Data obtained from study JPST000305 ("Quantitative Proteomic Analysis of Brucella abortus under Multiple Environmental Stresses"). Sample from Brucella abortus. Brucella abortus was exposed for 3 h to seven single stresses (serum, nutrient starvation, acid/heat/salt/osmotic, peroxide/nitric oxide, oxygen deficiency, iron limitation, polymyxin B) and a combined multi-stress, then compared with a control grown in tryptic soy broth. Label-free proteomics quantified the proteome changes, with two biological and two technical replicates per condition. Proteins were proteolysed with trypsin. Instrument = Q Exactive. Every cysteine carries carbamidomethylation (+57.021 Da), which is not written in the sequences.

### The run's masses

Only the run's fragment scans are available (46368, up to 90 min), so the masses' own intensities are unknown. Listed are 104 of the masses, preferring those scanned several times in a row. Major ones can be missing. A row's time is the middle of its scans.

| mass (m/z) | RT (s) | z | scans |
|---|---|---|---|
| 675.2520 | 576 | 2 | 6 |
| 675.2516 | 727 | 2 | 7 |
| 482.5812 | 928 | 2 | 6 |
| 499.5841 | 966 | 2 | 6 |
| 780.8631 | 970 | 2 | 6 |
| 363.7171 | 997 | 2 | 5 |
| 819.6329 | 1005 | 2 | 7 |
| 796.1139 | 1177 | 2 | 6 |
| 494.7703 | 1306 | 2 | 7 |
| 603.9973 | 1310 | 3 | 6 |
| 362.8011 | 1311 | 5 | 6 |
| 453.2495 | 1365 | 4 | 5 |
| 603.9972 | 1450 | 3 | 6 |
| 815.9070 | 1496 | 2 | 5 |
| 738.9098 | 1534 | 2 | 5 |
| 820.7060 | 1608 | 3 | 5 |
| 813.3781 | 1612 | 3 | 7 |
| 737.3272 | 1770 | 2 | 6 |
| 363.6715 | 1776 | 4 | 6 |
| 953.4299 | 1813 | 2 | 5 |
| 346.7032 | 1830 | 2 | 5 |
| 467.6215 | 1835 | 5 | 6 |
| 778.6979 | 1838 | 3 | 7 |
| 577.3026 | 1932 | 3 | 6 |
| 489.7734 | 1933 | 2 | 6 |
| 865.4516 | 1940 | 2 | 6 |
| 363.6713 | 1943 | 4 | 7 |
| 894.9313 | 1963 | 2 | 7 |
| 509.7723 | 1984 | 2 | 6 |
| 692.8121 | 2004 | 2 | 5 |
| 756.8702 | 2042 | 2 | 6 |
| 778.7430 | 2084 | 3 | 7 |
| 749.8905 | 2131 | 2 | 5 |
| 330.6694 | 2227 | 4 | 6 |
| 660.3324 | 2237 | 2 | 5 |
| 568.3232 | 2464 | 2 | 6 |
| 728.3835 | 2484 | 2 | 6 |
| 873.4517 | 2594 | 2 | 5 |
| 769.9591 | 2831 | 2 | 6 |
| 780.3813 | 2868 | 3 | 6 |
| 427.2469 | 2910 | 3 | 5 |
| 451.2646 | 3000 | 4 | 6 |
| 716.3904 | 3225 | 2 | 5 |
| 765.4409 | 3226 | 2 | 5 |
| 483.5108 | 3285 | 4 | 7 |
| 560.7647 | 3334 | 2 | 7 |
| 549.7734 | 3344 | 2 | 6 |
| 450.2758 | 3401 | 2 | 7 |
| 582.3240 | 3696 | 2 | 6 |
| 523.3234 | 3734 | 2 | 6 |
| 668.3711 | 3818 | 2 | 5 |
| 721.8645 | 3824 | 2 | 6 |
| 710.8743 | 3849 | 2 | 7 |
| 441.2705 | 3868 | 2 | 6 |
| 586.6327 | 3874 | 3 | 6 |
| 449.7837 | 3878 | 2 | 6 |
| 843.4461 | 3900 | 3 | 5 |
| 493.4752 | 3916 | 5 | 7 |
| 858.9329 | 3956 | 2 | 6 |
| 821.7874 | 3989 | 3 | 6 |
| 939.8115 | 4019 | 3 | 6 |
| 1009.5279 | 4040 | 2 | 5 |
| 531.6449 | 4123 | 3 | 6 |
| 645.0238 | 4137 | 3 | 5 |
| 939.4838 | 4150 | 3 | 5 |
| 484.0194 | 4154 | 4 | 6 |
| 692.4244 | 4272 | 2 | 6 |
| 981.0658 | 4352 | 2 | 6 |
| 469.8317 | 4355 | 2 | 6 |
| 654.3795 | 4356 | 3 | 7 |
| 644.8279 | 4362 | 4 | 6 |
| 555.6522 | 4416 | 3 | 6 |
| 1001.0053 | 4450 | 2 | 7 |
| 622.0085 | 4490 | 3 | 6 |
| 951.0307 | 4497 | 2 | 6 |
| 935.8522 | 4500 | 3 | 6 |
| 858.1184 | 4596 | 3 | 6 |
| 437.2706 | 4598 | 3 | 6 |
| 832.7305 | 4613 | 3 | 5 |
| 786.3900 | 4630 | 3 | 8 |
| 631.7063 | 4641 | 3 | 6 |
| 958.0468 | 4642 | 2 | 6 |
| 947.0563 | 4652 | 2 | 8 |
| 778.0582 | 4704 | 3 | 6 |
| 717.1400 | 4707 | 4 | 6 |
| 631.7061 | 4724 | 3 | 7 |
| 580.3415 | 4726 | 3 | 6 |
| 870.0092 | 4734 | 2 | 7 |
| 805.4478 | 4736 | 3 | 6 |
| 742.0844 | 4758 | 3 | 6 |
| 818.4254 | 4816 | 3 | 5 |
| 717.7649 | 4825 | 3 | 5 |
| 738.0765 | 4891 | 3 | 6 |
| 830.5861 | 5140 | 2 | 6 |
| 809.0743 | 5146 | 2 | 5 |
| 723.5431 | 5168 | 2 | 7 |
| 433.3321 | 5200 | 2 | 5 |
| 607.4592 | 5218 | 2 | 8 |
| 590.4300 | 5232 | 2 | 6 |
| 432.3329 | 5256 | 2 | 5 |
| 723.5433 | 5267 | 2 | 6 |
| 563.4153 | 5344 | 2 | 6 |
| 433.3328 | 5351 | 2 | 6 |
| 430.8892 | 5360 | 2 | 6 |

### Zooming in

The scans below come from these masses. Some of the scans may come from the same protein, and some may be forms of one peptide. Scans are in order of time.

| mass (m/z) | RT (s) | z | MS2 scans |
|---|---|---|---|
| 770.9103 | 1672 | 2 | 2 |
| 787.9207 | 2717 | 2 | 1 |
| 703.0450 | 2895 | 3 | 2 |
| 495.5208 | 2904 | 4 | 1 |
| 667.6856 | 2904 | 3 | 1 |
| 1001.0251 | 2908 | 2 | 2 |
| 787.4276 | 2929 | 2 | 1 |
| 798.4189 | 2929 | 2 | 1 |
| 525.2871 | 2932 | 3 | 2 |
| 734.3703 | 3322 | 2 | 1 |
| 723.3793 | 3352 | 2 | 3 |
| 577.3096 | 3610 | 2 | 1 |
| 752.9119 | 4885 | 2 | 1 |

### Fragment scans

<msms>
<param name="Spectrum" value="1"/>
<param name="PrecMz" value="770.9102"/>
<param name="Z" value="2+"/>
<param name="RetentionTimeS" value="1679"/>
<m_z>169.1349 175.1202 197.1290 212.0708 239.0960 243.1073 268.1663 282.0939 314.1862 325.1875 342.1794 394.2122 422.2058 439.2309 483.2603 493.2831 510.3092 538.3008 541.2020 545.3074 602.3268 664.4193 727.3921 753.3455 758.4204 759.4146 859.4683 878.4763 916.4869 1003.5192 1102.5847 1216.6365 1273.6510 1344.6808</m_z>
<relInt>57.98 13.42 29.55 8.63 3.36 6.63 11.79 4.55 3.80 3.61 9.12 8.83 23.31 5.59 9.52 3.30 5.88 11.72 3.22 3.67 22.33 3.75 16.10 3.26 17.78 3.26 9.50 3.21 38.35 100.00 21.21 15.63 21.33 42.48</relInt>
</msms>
Suggested sequence: none found

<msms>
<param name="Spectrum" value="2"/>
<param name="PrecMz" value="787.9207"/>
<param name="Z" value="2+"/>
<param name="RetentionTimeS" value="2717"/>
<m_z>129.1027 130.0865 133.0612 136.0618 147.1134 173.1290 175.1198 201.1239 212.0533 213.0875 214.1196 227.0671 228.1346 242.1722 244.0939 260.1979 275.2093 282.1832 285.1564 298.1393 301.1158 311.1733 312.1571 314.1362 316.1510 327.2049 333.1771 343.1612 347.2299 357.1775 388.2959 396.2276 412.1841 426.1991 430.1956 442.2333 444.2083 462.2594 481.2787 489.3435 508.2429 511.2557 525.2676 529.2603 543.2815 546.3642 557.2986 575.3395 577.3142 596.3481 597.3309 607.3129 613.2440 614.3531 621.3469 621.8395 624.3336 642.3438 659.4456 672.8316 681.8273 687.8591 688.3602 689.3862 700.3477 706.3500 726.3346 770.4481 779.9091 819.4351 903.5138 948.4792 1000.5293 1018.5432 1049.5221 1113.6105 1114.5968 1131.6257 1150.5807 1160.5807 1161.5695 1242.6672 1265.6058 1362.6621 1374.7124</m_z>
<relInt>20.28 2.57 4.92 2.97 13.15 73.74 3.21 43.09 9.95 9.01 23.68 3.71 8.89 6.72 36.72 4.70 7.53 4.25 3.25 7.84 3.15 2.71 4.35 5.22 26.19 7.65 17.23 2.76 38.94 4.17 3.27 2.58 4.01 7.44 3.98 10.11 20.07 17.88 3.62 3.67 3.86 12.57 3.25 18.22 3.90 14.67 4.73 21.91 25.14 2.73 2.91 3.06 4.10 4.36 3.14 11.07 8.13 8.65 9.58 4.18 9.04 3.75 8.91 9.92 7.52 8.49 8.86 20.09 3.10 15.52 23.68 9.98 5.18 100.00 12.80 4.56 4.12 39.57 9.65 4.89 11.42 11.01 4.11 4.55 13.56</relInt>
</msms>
Suggested sequence: SLDQLN[+0.9840]DELGTLKK, 0.99
Protein: Large ribosomal subunit protein uL29 (rpmC, Q57CR6)
Peak labels: 129.1027: y1-H2O | 130.0865: y1-NH3 | 147.1134: y1 | 173.1290: a2 | 201.1239: b2 | 244.0939: internal-DQ | 275.2093: y2 | 298.1393: b3-H2O | 316.1510: b3 | 357.1775: internal-LDQ | 388.2959: y3 | 426.1991: b4-H2O | 444.2083: b4 | 489.3435: y4 | 546.3642: y5 | 557.2986: b5 | 621.3469: y11-H2O^2 | 621.8395: y11-NH3^2 | 659.4456: y6 | 687.8591: y12^2 | 706.3500: b13-NH3^2 | 903.5138: y8 | 1000.5293: y9-H2O | 1018.5432: y9 | 1113.6105: y10-H2O | 1114.5968: y10-NH3 | 1131.6257: y10 | 1242.6672: y11-NH3 | 1374.7124: y12

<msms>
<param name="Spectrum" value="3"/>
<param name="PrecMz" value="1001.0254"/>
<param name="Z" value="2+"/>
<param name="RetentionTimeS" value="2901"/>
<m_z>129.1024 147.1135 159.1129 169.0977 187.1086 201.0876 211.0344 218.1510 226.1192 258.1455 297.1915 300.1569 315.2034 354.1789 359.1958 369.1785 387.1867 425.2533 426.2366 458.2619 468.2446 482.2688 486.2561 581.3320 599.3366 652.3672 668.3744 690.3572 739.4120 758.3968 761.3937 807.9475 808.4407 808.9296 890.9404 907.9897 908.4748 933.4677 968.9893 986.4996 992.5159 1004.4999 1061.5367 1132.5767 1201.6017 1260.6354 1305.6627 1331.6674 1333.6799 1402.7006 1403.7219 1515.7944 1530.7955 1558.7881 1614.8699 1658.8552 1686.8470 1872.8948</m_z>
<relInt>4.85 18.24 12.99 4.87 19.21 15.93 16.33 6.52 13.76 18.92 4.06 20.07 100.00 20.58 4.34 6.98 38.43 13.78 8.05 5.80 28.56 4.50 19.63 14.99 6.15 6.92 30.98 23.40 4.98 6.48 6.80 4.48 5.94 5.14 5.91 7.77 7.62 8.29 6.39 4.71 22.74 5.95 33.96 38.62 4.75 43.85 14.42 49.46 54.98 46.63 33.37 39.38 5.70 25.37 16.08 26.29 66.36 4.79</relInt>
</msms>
Suggested sequence: none found

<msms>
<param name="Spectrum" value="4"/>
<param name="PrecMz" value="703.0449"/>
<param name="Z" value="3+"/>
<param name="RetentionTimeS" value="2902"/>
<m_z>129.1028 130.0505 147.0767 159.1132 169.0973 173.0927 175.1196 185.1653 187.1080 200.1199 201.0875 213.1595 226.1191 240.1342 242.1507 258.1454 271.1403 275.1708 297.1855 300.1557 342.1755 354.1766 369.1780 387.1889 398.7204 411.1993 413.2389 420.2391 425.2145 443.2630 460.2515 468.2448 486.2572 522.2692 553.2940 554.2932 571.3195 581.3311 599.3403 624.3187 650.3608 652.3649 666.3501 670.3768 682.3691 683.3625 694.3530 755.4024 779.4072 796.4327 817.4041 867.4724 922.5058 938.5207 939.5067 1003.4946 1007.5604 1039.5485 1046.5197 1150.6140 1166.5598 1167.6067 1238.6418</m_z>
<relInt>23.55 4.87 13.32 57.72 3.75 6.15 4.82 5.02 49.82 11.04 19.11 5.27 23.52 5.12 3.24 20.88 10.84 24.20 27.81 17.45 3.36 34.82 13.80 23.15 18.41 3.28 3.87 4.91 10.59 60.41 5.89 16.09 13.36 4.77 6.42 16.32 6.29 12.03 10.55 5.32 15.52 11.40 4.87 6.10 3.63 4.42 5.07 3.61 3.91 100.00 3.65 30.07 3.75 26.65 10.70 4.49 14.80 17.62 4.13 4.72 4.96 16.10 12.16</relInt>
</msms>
Suggested sequence: SVAEVLAAQAGATAAPQQPAKQ, 0.99
Protein: DUF2059 domain-containing protein (BruAb1_1016, Q57DB8)
Peak labels: 130.0505: y1-NH3 | 147.0767: y1 | 159.1132: a2 | 169.0973: b2-H2O | 173.0927: internal-AT | 185.1653: internal-VL-CO | 187.1080: b2 | 201.0875: internal-AE | 213.1595: internal-VL | 226.1191: internal-PQ | 240.1342: b3-H2O | 258.1454: b3 | 271.1403: internal-AAQ | 275.1708: y2 | 300.1557: internal-VAE | 342.1755: internal-AAQA | 354.1766: internal-PQQ | 369.1780: b4-H2O | 387.1889: b4 | 398.7204: y7^2 | 413.2389: internal-AEVL | 425.2145: internal-APQQ | 443.2630: y4 | 468.2448: b5-H2O | 486.2572: b5 | 522.2692: internal-PQQPA | 554.2932: y5-NH3 | 571.3195: y5 | 581.3311: b6-H2O | 599.3403: b6 | 650.3608: internal-PQQPAK | 652.3649: b7-H2O | 670.3768: b7 | 779.4072: y7-NH3 | 796.4327: y7 | 867.4724: y8 | 922.5058: b10-H2O | 1039.5485: y10 | 1167.6067: y12 | 1238.6418: y13

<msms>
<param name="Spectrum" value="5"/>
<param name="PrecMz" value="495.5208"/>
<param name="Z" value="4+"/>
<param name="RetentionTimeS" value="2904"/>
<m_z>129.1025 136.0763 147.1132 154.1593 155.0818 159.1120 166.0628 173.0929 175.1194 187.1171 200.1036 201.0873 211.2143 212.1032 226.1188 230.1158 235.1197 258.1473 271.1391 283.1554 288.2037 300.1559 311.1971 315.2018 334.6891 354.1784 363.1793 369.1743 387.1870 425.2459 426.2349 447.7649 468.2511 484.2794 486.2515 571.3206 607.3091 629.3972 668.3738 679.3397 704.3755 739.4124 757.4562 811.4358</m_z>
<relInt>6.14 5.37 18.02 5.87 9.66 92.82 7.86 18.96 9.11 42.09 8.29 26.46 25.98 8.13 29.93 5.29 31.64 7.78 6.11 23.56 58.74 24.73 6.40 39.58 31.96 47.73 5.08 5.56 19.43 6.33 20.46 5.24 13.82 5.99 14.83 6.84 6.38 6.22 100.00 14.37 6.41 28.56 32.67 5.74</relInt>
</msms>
Against scan 4, the neutral mass is about 128.06 Da lighter. Shared peaks include scan 4's b3, b4 and b5. Moved by the same mass, divided by the ion's charge: that scan's y2 to 147.1132 (y1 here), y4 to 315.2018 (y3 here), y7 to 668.3738 (y6 here), y7^2 to 334.6891 (y6^2 here), y8 to 739.4124 (y7 here).
Suggested sequence: SVAEVLAAQAGATAAPQQPAK, 0.90
Protein: DUF2059 domain-containing protein (BruAb1_1016, Q57DB8)
Peak labels: 129.1025: y1-H2O | 147.1132: y1 | 155.0818: internal-AT-H2O | 159.1120: a2 | 173.0929: internal-AT | 200.1036: internal-AQ | 201.0873: internal-AE | 212.1032: internal-GAT-H2O | 226.1188: internal-PQ | 230.1158: internal-GAT | 258.1473: b3 | 271.1391: internal-AAQ | 300.1559: internal-VAE | 315.2018: y3 | 334.6891: y6^2 | 354.1784: internal-PQQ | 369.1743: b4-H2O | 387.1870: b4 | 426.2349: y4-NH3 | 468.2511: b5-H2O | 486.2515: b5 | 571.3206: y5 | 668.3738: y6 | 739.4124: y7

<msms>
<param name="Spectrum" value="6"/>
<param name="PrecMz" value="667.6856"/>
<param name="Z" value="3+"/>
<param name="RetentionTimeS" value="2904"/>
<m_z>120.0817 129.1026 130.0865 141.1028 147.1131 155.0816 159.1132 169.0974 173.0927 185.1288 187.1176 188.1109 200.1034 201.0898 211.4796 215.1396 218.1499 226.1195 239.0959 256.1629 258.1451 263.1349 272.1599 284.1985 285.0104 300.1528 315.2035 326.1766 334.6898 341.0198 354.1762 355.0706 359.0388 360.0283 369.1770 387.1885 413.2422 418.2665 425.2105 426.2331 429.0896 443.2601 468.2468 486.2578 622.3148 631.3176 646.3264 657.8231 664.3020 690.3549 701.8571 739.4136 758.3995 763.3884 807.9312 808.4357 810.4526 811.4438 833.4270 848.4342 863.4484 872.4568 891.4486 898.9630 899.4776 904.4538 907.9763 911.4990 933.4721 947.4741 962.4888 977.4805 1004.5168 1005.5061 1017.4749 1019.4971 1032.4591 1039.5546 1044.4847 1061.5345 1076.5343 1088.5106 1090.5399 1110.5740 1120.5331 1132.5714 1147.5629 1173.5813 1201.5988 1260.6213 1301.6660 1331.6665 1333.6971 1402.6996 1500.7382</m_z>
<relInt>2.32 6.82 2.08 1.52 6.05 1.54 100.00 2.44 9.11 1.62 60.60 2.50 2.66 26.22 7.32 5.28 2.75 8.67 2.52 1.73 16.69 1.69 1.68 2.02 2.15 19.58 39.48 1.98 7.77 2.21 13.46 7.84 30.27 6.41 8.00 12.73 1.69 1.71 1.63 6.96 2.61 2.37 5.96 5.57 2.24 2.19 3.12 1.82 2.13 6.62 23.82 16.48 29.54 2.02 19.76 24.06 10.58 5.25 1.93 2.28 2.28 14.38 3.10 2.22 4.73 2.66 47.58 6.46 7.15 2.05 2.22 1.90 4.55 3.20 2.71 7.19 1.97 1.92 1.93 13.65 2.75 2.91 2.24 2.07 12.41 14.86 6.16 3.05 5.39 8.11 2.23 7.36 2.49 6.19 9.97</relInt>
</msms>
Suggested sequence: no reliable match

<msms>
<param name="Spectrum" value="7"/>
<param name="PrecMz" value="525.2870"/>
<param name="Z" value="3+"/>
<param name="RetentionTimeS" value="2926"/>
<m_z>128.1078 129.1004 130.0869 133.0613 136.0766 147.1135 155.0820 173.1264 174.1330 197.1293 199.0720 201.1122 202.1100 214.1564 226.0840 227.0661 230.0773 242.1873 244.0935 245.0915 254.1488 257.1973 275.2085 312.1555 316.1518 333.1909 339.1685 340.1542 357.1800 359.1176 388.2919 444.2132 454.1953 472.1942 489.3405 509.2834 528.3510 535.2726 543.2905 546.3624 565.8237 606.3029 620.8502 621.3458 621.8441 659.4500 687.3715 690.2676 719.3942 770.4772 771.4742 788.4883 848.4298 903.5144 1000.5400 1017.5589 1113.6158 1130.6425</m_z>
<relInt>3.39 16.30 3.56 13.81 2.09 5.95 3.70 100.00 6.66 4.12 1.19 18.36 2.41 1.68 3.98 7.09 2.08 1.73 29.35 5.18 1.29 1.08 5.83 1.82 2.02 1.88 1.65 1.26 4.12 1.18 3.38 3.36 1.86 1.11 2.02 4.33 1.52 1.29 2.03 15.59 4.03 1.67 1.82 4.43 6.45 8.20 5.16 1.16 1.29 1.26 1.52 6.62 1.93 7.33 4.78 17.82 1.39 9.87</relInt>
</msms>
Compared with scan 2, this peptide measures about 0.99 Da lighter. The peaks in common include scan 2's b4, y1, y2, y3, y4, y5, y6 and y8. Moved by the same mass, divided by the ion's charge: that scan's y9 to 1017.5589, y10 to 1130.6425, y12^2 to 687.3715.
Suggested sequence: SLDQLNDELGTLKK, 0.99
Protein: Large ribosomal subunit protein uL29 (rpmC, Q57CR6)
Peak labels: 130.0869: y1-NH3 | 147.1135: y1 | 173.1264: a2 | 230.0773: internal-ND | 242.1873: internal-LK | 244.0935: internal-DQ | 257.1973: y2-H2O | 275.2085: y2 | 316.1518: b3 | 357.1800: internal-LDQ | 359.1176: internal-NDE | 388.2919: y3 | 444.2132: b4 | 489.3405: y4 | 509.2834: y9^2 | 528.3510: y5-H2O | 546.3624: y5 | 565.8237: y10^2 | 620.8502: y11-H2O^2 | 621.3458: y11-NH3^2 | 621.8441: y11-NH3^2 iso1 | 659.4500: y6 | 687.3715: y12^2 | 770.4772: y7-H2O | 788.4883: y7 | 903.5144: y8 | 1000.5400: y9-NH3 | 1017.5589: y9 | 1113.6158: y10-NH3 | 1130.6425: y10

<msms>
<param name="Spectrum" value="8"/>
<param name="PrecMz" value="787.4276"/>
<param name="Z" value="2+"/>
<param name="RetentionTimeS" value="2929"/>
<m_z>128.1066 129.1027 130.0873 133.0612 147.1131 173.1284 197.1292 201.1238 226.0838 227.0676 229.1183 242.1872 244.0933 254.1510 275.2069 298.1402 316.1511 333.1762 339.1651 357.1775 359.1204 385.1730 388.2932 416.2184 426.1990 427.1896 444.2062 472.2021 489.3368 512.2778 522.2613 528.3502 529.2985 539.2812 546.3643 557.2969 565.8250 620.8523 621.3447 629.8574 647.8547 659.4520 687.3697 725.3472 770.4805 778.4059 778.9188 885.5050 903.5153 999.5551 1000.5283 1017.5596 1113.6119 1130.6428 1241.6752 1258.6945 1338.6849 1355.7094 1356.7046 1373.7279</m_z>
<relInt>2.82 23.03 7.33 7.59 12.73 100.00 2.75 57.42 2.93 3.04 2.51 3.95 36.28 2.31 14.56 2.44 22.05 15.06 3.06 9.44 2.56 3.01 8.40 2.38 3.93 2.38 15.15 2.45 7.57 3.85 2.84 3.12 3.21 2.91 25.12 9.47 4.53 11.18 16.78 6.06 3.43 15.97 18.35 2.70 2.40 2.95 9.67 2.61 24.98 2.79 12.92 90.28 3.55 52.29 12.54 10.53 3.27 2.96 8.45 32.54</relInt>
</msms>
The same neutral mass as scan 7, in a different charge state and at about the same time. Shared peaks include scan 7's y4, y5, y6, y8, y9, y10, y10^2 and y12^2.
Suggested sequence: SLDQLNDELGTLKK, 0.99
Protein: Large ribosomal subunit protein uL29 (rpmC, Q57CR6)
Peak labels: 129.1027: y1-H2O | 130.0873: y1-NH3 | 147.1131: y1 | 173.1284: a2 | 201.1238: b2 | 229.1183: internal-LD | 242.1872: internal-LK | 244.0933: internal-DQ | 275.2069: y2 | 298.1402: b3-H2O | 316.1511: b3 | 357.1775: internal-LDQ | 359.1204: internal-NDE | 388.2932: y3 | 426.1990: b4-H2O | 444.2062: b4 | 472.2021: internal-LNDE | 489.3368: y4 | 528.3502: y5-H2O | 529.2985: a5 | 539.2812: b5-H2O | 546.3643: y5 | 557.2969: b5 | 565.8250: y10^2 | 620.8523: y11-H2O^2 | 621.3447: y11-NH3^2 | 629.8574: y11^2 | 659.4520: y6 | 687.3697: y12^2 | 770.4805: y7-H2O | 778.9188: parent-NH3^2 | 885.5050: y8-H2O | 903.5153: y8 | 999.5551: y9-H2O | 1000.5283: y9-NH3 | 1017.5596: y9 | 1113.6119: y10-NH3 | 1130.6428: y10 | 1241.6752: y11-NH3 | 1258.6945: y11 | 1355.7094: y12-H2O | 1356.7046: y12-NH3 | 1373.7279: y12

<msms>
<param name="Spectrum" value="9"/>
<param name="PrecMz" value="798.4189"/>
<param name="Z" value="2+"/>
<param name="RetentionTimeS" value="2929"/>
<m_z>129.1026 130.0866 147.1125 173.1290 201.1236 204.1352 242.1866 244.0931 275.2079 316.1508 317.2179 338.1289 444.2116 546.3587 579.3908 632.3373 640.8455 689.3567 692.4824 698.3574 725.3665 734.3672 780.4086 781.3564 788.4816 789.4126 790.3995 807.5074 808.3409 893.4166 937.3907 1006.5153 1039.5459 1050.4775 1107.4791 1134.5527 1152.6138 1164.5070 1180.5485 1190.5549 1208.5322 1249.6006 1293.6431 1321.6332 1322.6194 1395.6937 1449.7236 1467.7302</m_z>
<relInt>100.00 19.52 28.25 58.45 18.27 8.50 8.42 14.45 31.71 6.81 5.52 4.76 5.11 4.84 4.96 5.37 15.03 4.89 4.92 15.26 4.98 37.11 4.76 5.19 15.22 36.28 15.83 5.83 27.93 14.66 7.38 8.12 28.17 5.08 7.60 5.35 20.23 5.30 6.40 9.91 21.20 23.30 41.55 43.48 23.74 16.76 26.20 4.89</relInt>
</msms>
Against scan 8, the neutral mass is about 21.98 Da heavier. Recurring here: scan 8's b2, b3, b4, y1, y2 and y5. Moved by the same mass, divided by the ion's charge: scan 8's y9 to 1039.5459, y10 to 1152.6138, y11^2 to 640.8455, y12 to 1395.6937, y12^2 to 698.3574.
Suggested sequence: SLDQLNDELGTLKK with a sodium ion in place of a proton (+21.982 Da) (unlocalised), 0.90
Protein: Large ribosomal subunit protein uL29 (rpmC, Q57CR6)
Peak labels: 129.1026: y1-H2O | 130.0866: y1-NH3 | 147.1125: y1 | 173.1290: a2 | 201.1236: b2 | 242.1866: internal-LK | 244.0931: internal-DQ | 275.2079: y2 | 316.1508: b3 | 444.2116: b4 | 546.3587: y5 | 632.3373: y11-NH3^2 | 640.8455: y11^2 | 689.3567: y12-H2O^2 | 698.3574: y12^2 | 725.3665: b13^2 | 788.4816: y7 | 789.4126: parent-H2O^2 | 808.3409: b7 | 937.3907: b8 | 1039.5459: y9 | 1050.4775: b9 | 1107.4791: b10 | 1152.6138: y10 | 1180.5485: a11 | 1208.5322: b11 | 1321.6332: b12 | 1395.6937: y12 | 1449.7236: b13

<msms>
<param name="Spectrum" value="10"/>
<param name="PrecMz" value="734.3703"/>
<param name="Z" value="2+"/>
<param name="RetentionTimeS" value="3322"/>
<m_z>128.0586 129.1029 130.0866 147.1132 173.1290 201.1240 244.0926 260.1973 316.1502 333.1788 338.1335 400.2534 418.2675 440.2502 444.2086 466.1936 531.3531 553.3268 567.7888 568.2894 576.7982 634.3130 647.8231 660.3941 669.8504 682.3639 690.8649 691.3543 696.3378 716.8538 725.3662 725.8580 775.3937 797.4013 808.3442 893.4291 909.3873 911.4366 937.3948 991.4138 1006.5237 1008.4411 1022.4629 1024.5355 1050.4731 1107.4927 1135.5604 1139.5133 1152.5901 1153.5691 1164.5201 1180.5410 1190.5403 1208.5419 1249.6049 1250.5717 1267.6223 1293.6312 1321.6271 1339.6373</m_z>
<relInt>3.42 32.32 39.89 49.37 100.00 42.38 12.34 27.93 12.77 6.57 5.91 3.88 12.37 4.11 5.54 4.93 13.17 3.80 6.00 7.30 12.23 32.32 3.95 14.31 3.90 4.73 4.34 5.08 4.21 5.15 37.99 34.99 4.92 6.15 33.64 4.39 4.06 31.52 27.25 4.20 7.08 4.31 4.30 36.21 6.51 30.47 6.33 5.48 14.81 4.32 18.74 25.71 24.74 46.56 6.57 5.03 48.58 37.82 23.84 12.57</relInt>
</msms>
Relative to scan 9, this peptide measures about 128.10 Da lighter. Recurring here: that scan's b4, b7, b8, b9, b10, b11, b12 and y1. Moved by the same mass, divided by the ion's charge: that scan's y5 to 418.2675 (y4 here), y7 to 660.3941 (y6 here), y9 to 911.4366 (y8 here), y10 to 1024.5355 (y9 here), y11^2 to 576.7982 (y10^2 here).
Suggested sequence: SLDQLNDELGTLK plus a sodium ion in place of a proton (+21.982 Da), site not determined, 0.90
Protein: Large ribosomal subunit protein uL29 (rpmC, Q57CR6)
Peak labels: 129.1029: y1-H2O | 130.0866: y1-NH3 | 147.1132: y1 | 173.1290: a2 | 201.1240: b2 | 244.0926: internal-DQ | 260.1973: y2 | 316.1502: b3 | 400.2534: y4-H2O | 418.2675: y4 | 444.2086: b4 | 531.3531: y5 | 567.7888: y10-H2O^2 | 568.2894: y10-NH3^2 | 576.7982: y10^2 | 634.3130: y11^2 | 660.3941: y6 | 725.3662: parent-H2O^2 | 725.8580: parent-NH3^2 | 797.4013: y7 | 808.3442: b7 | 893.4291: y8-H2O | 911.4366: y8 | 937.3948: b8 | 1006.5237: y9-H2O | 1024.5355: y9 | 1050.4731: b9 | 1107.4927: b10 | 1135.5604: y10-NH3 | 1152.5901: y10 | 1180.5410: a11 | 1190.5403: b11-H2O | 1208.5419: b11 | 1249.6049: y11-H2O | 1267.6223: y11 | 1293.6312: a12 | 1321.6271: b12

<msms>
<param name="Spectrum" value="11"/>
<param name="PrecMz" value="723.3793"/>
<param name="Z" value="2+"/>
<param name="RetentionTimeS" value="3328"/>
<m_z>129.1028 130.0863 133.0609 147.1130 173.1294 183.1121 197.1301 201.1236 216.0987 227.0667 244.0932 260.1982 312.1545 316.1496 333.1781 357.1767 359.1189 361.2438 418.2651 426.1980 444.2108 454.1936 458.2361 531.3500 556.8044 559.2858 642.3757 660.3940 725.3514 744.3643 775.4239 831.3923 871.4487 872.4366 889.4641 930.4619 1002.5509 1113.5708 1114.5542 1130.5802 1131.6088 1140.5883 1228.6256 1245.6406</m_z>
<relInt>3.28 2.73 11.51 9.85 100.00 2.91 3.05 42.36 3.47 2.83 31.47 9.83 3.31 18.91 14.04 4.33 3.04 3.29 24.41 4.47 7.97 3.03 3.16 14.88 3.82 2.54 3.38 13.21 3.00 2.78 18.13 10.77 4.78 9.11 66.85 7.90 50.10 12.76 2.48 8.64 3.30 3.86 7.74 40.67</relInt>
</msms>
Relative to scan 10, the neutral mass is about 21.98 Da lighter. Recurring here: that scan's b2, b3, b4, y1, y2, y4, y5 and y6. Shifted by that mass: scan 10's y7 to 775.4239, y8 to 889.4641, y9 to 1002.5509, y11 to 1245.6406.
Suggested sequence: SLDQLNDELGTLK, 0.99
Protein: Large ribosomal subunit protein uL29 (rpmC, Q57CR6)
Peak labels: 129.1028: y1-H2O | 130.0863: y1-NH3 | 147.1130: y1 | 173.1294: a2 | 183.1121: b2-H2O | 201.1236: b2 | 216.0987: internal-DQ-CO | 244.0932: internal-DQ | 260.1982: y2 | 316.1496: b3 | 357.1767: internal-LDQ | 359.1189: internal-NDE | 361.2438: y3 | 418.2651: y4 | 426.1980: b4-H2O | 444.2108: b4 | 531.3500: y5 | 556.8044: y10-H2O^2 | 642.3757: y6-H2O | 660.3940: y6 | 775.4239: y7 | 871.4487: y8-H2O | 872.4366: y8-NH3 | 889.4641: y8 | 1002.5509: y9 | 1113.5708: y10-NH3 | 1228.6256: y11-NH3 | 1245.6406: y11

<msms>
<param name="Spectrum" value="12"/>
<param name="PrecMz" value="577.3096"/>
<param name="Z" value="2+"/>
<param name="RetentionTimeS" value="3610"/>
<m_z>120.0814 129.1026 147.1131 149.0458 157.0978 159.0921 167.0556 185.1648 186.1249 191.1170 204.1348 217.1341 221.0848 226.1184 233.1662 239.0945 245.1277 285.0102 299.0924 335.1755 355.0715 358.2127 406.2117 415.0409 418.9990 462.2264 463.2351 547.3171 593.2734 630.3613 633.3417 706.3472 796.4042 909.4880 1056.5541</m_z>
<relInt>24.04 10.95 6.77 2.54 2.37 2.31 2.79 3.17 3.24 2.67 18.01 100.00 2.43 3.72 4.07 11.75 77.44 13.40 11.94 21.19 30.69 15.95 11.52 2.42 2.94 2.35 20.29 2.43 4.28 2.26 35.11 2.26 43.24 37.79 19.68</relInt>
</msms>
Suggested sequence: not identified

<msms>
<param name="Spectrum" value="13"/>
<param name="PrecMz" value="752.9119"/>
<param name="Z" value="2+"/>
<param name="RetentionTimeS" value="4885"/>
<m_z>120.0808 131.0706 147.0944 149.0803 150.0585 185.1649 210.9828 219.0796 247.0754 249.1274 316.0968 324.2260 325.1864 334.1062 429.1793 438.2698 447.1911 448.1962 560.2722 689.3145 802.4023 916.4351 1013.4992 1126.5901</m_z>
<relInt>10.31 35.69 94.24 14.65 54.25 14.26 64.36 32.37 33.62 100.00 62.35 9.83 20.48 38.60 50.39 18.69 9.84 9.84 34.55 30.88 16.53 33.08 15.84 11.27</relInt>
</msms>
Suggested sequence: no confident match

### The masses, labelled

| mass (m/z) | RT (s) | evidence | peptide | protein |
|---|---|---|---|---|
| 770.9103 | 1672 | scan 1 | unknown | - |
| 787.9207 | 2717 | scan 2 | SLDQLN[+0.9840]DELGTLKK | rpmC |
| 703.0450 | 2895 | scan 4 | SVAEVLAAQAGATAAPQQPAKQ | DUF2059 domain-containing protein (Q57DB8) |
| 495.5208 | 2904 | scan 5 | SVAEVLAAQAGATAAPQQPAK | DUF2059 domain-containing protein (Q57DB8) |
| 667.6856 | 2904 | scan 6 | unknown | - |
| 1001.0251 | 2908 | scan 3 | unknown | - |
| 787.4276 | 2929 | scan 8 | SLDQLNDELGTLKK | rpmC |
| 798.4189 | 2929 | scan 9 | SLDQLNDELGTLKK + a sodium ion in place of a proton (+21.982 Da) (site open) | rpmC |
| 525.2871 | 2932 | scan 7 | SLDQLNDELGTLKK | rpmC |
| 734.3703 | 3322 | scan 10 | SLDQLNDELGTLK + a sodium ion in place of a proton (+21.982 Da) (site open) | rpmC |
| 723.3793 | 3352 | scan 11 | SLDQLNDELGTLK | rpmC |
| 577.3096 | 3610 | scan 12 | unknown | - |
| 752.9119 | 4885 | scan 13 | unknown | - |

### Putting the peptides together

- Scans 2, 7, 8, 9, 10 and 11: 2 peptides of Large ribosomal subunit protein uL29 (rpmC, Q57CR6). These scans cover residues 10-23 of its 66 residues.
- Scans 4 and 5: 2 peptides of DUF2059 domain-containing protein (BruAb1_1016, Q57DB8). These scans cover residues 157-178 of its 178 residues.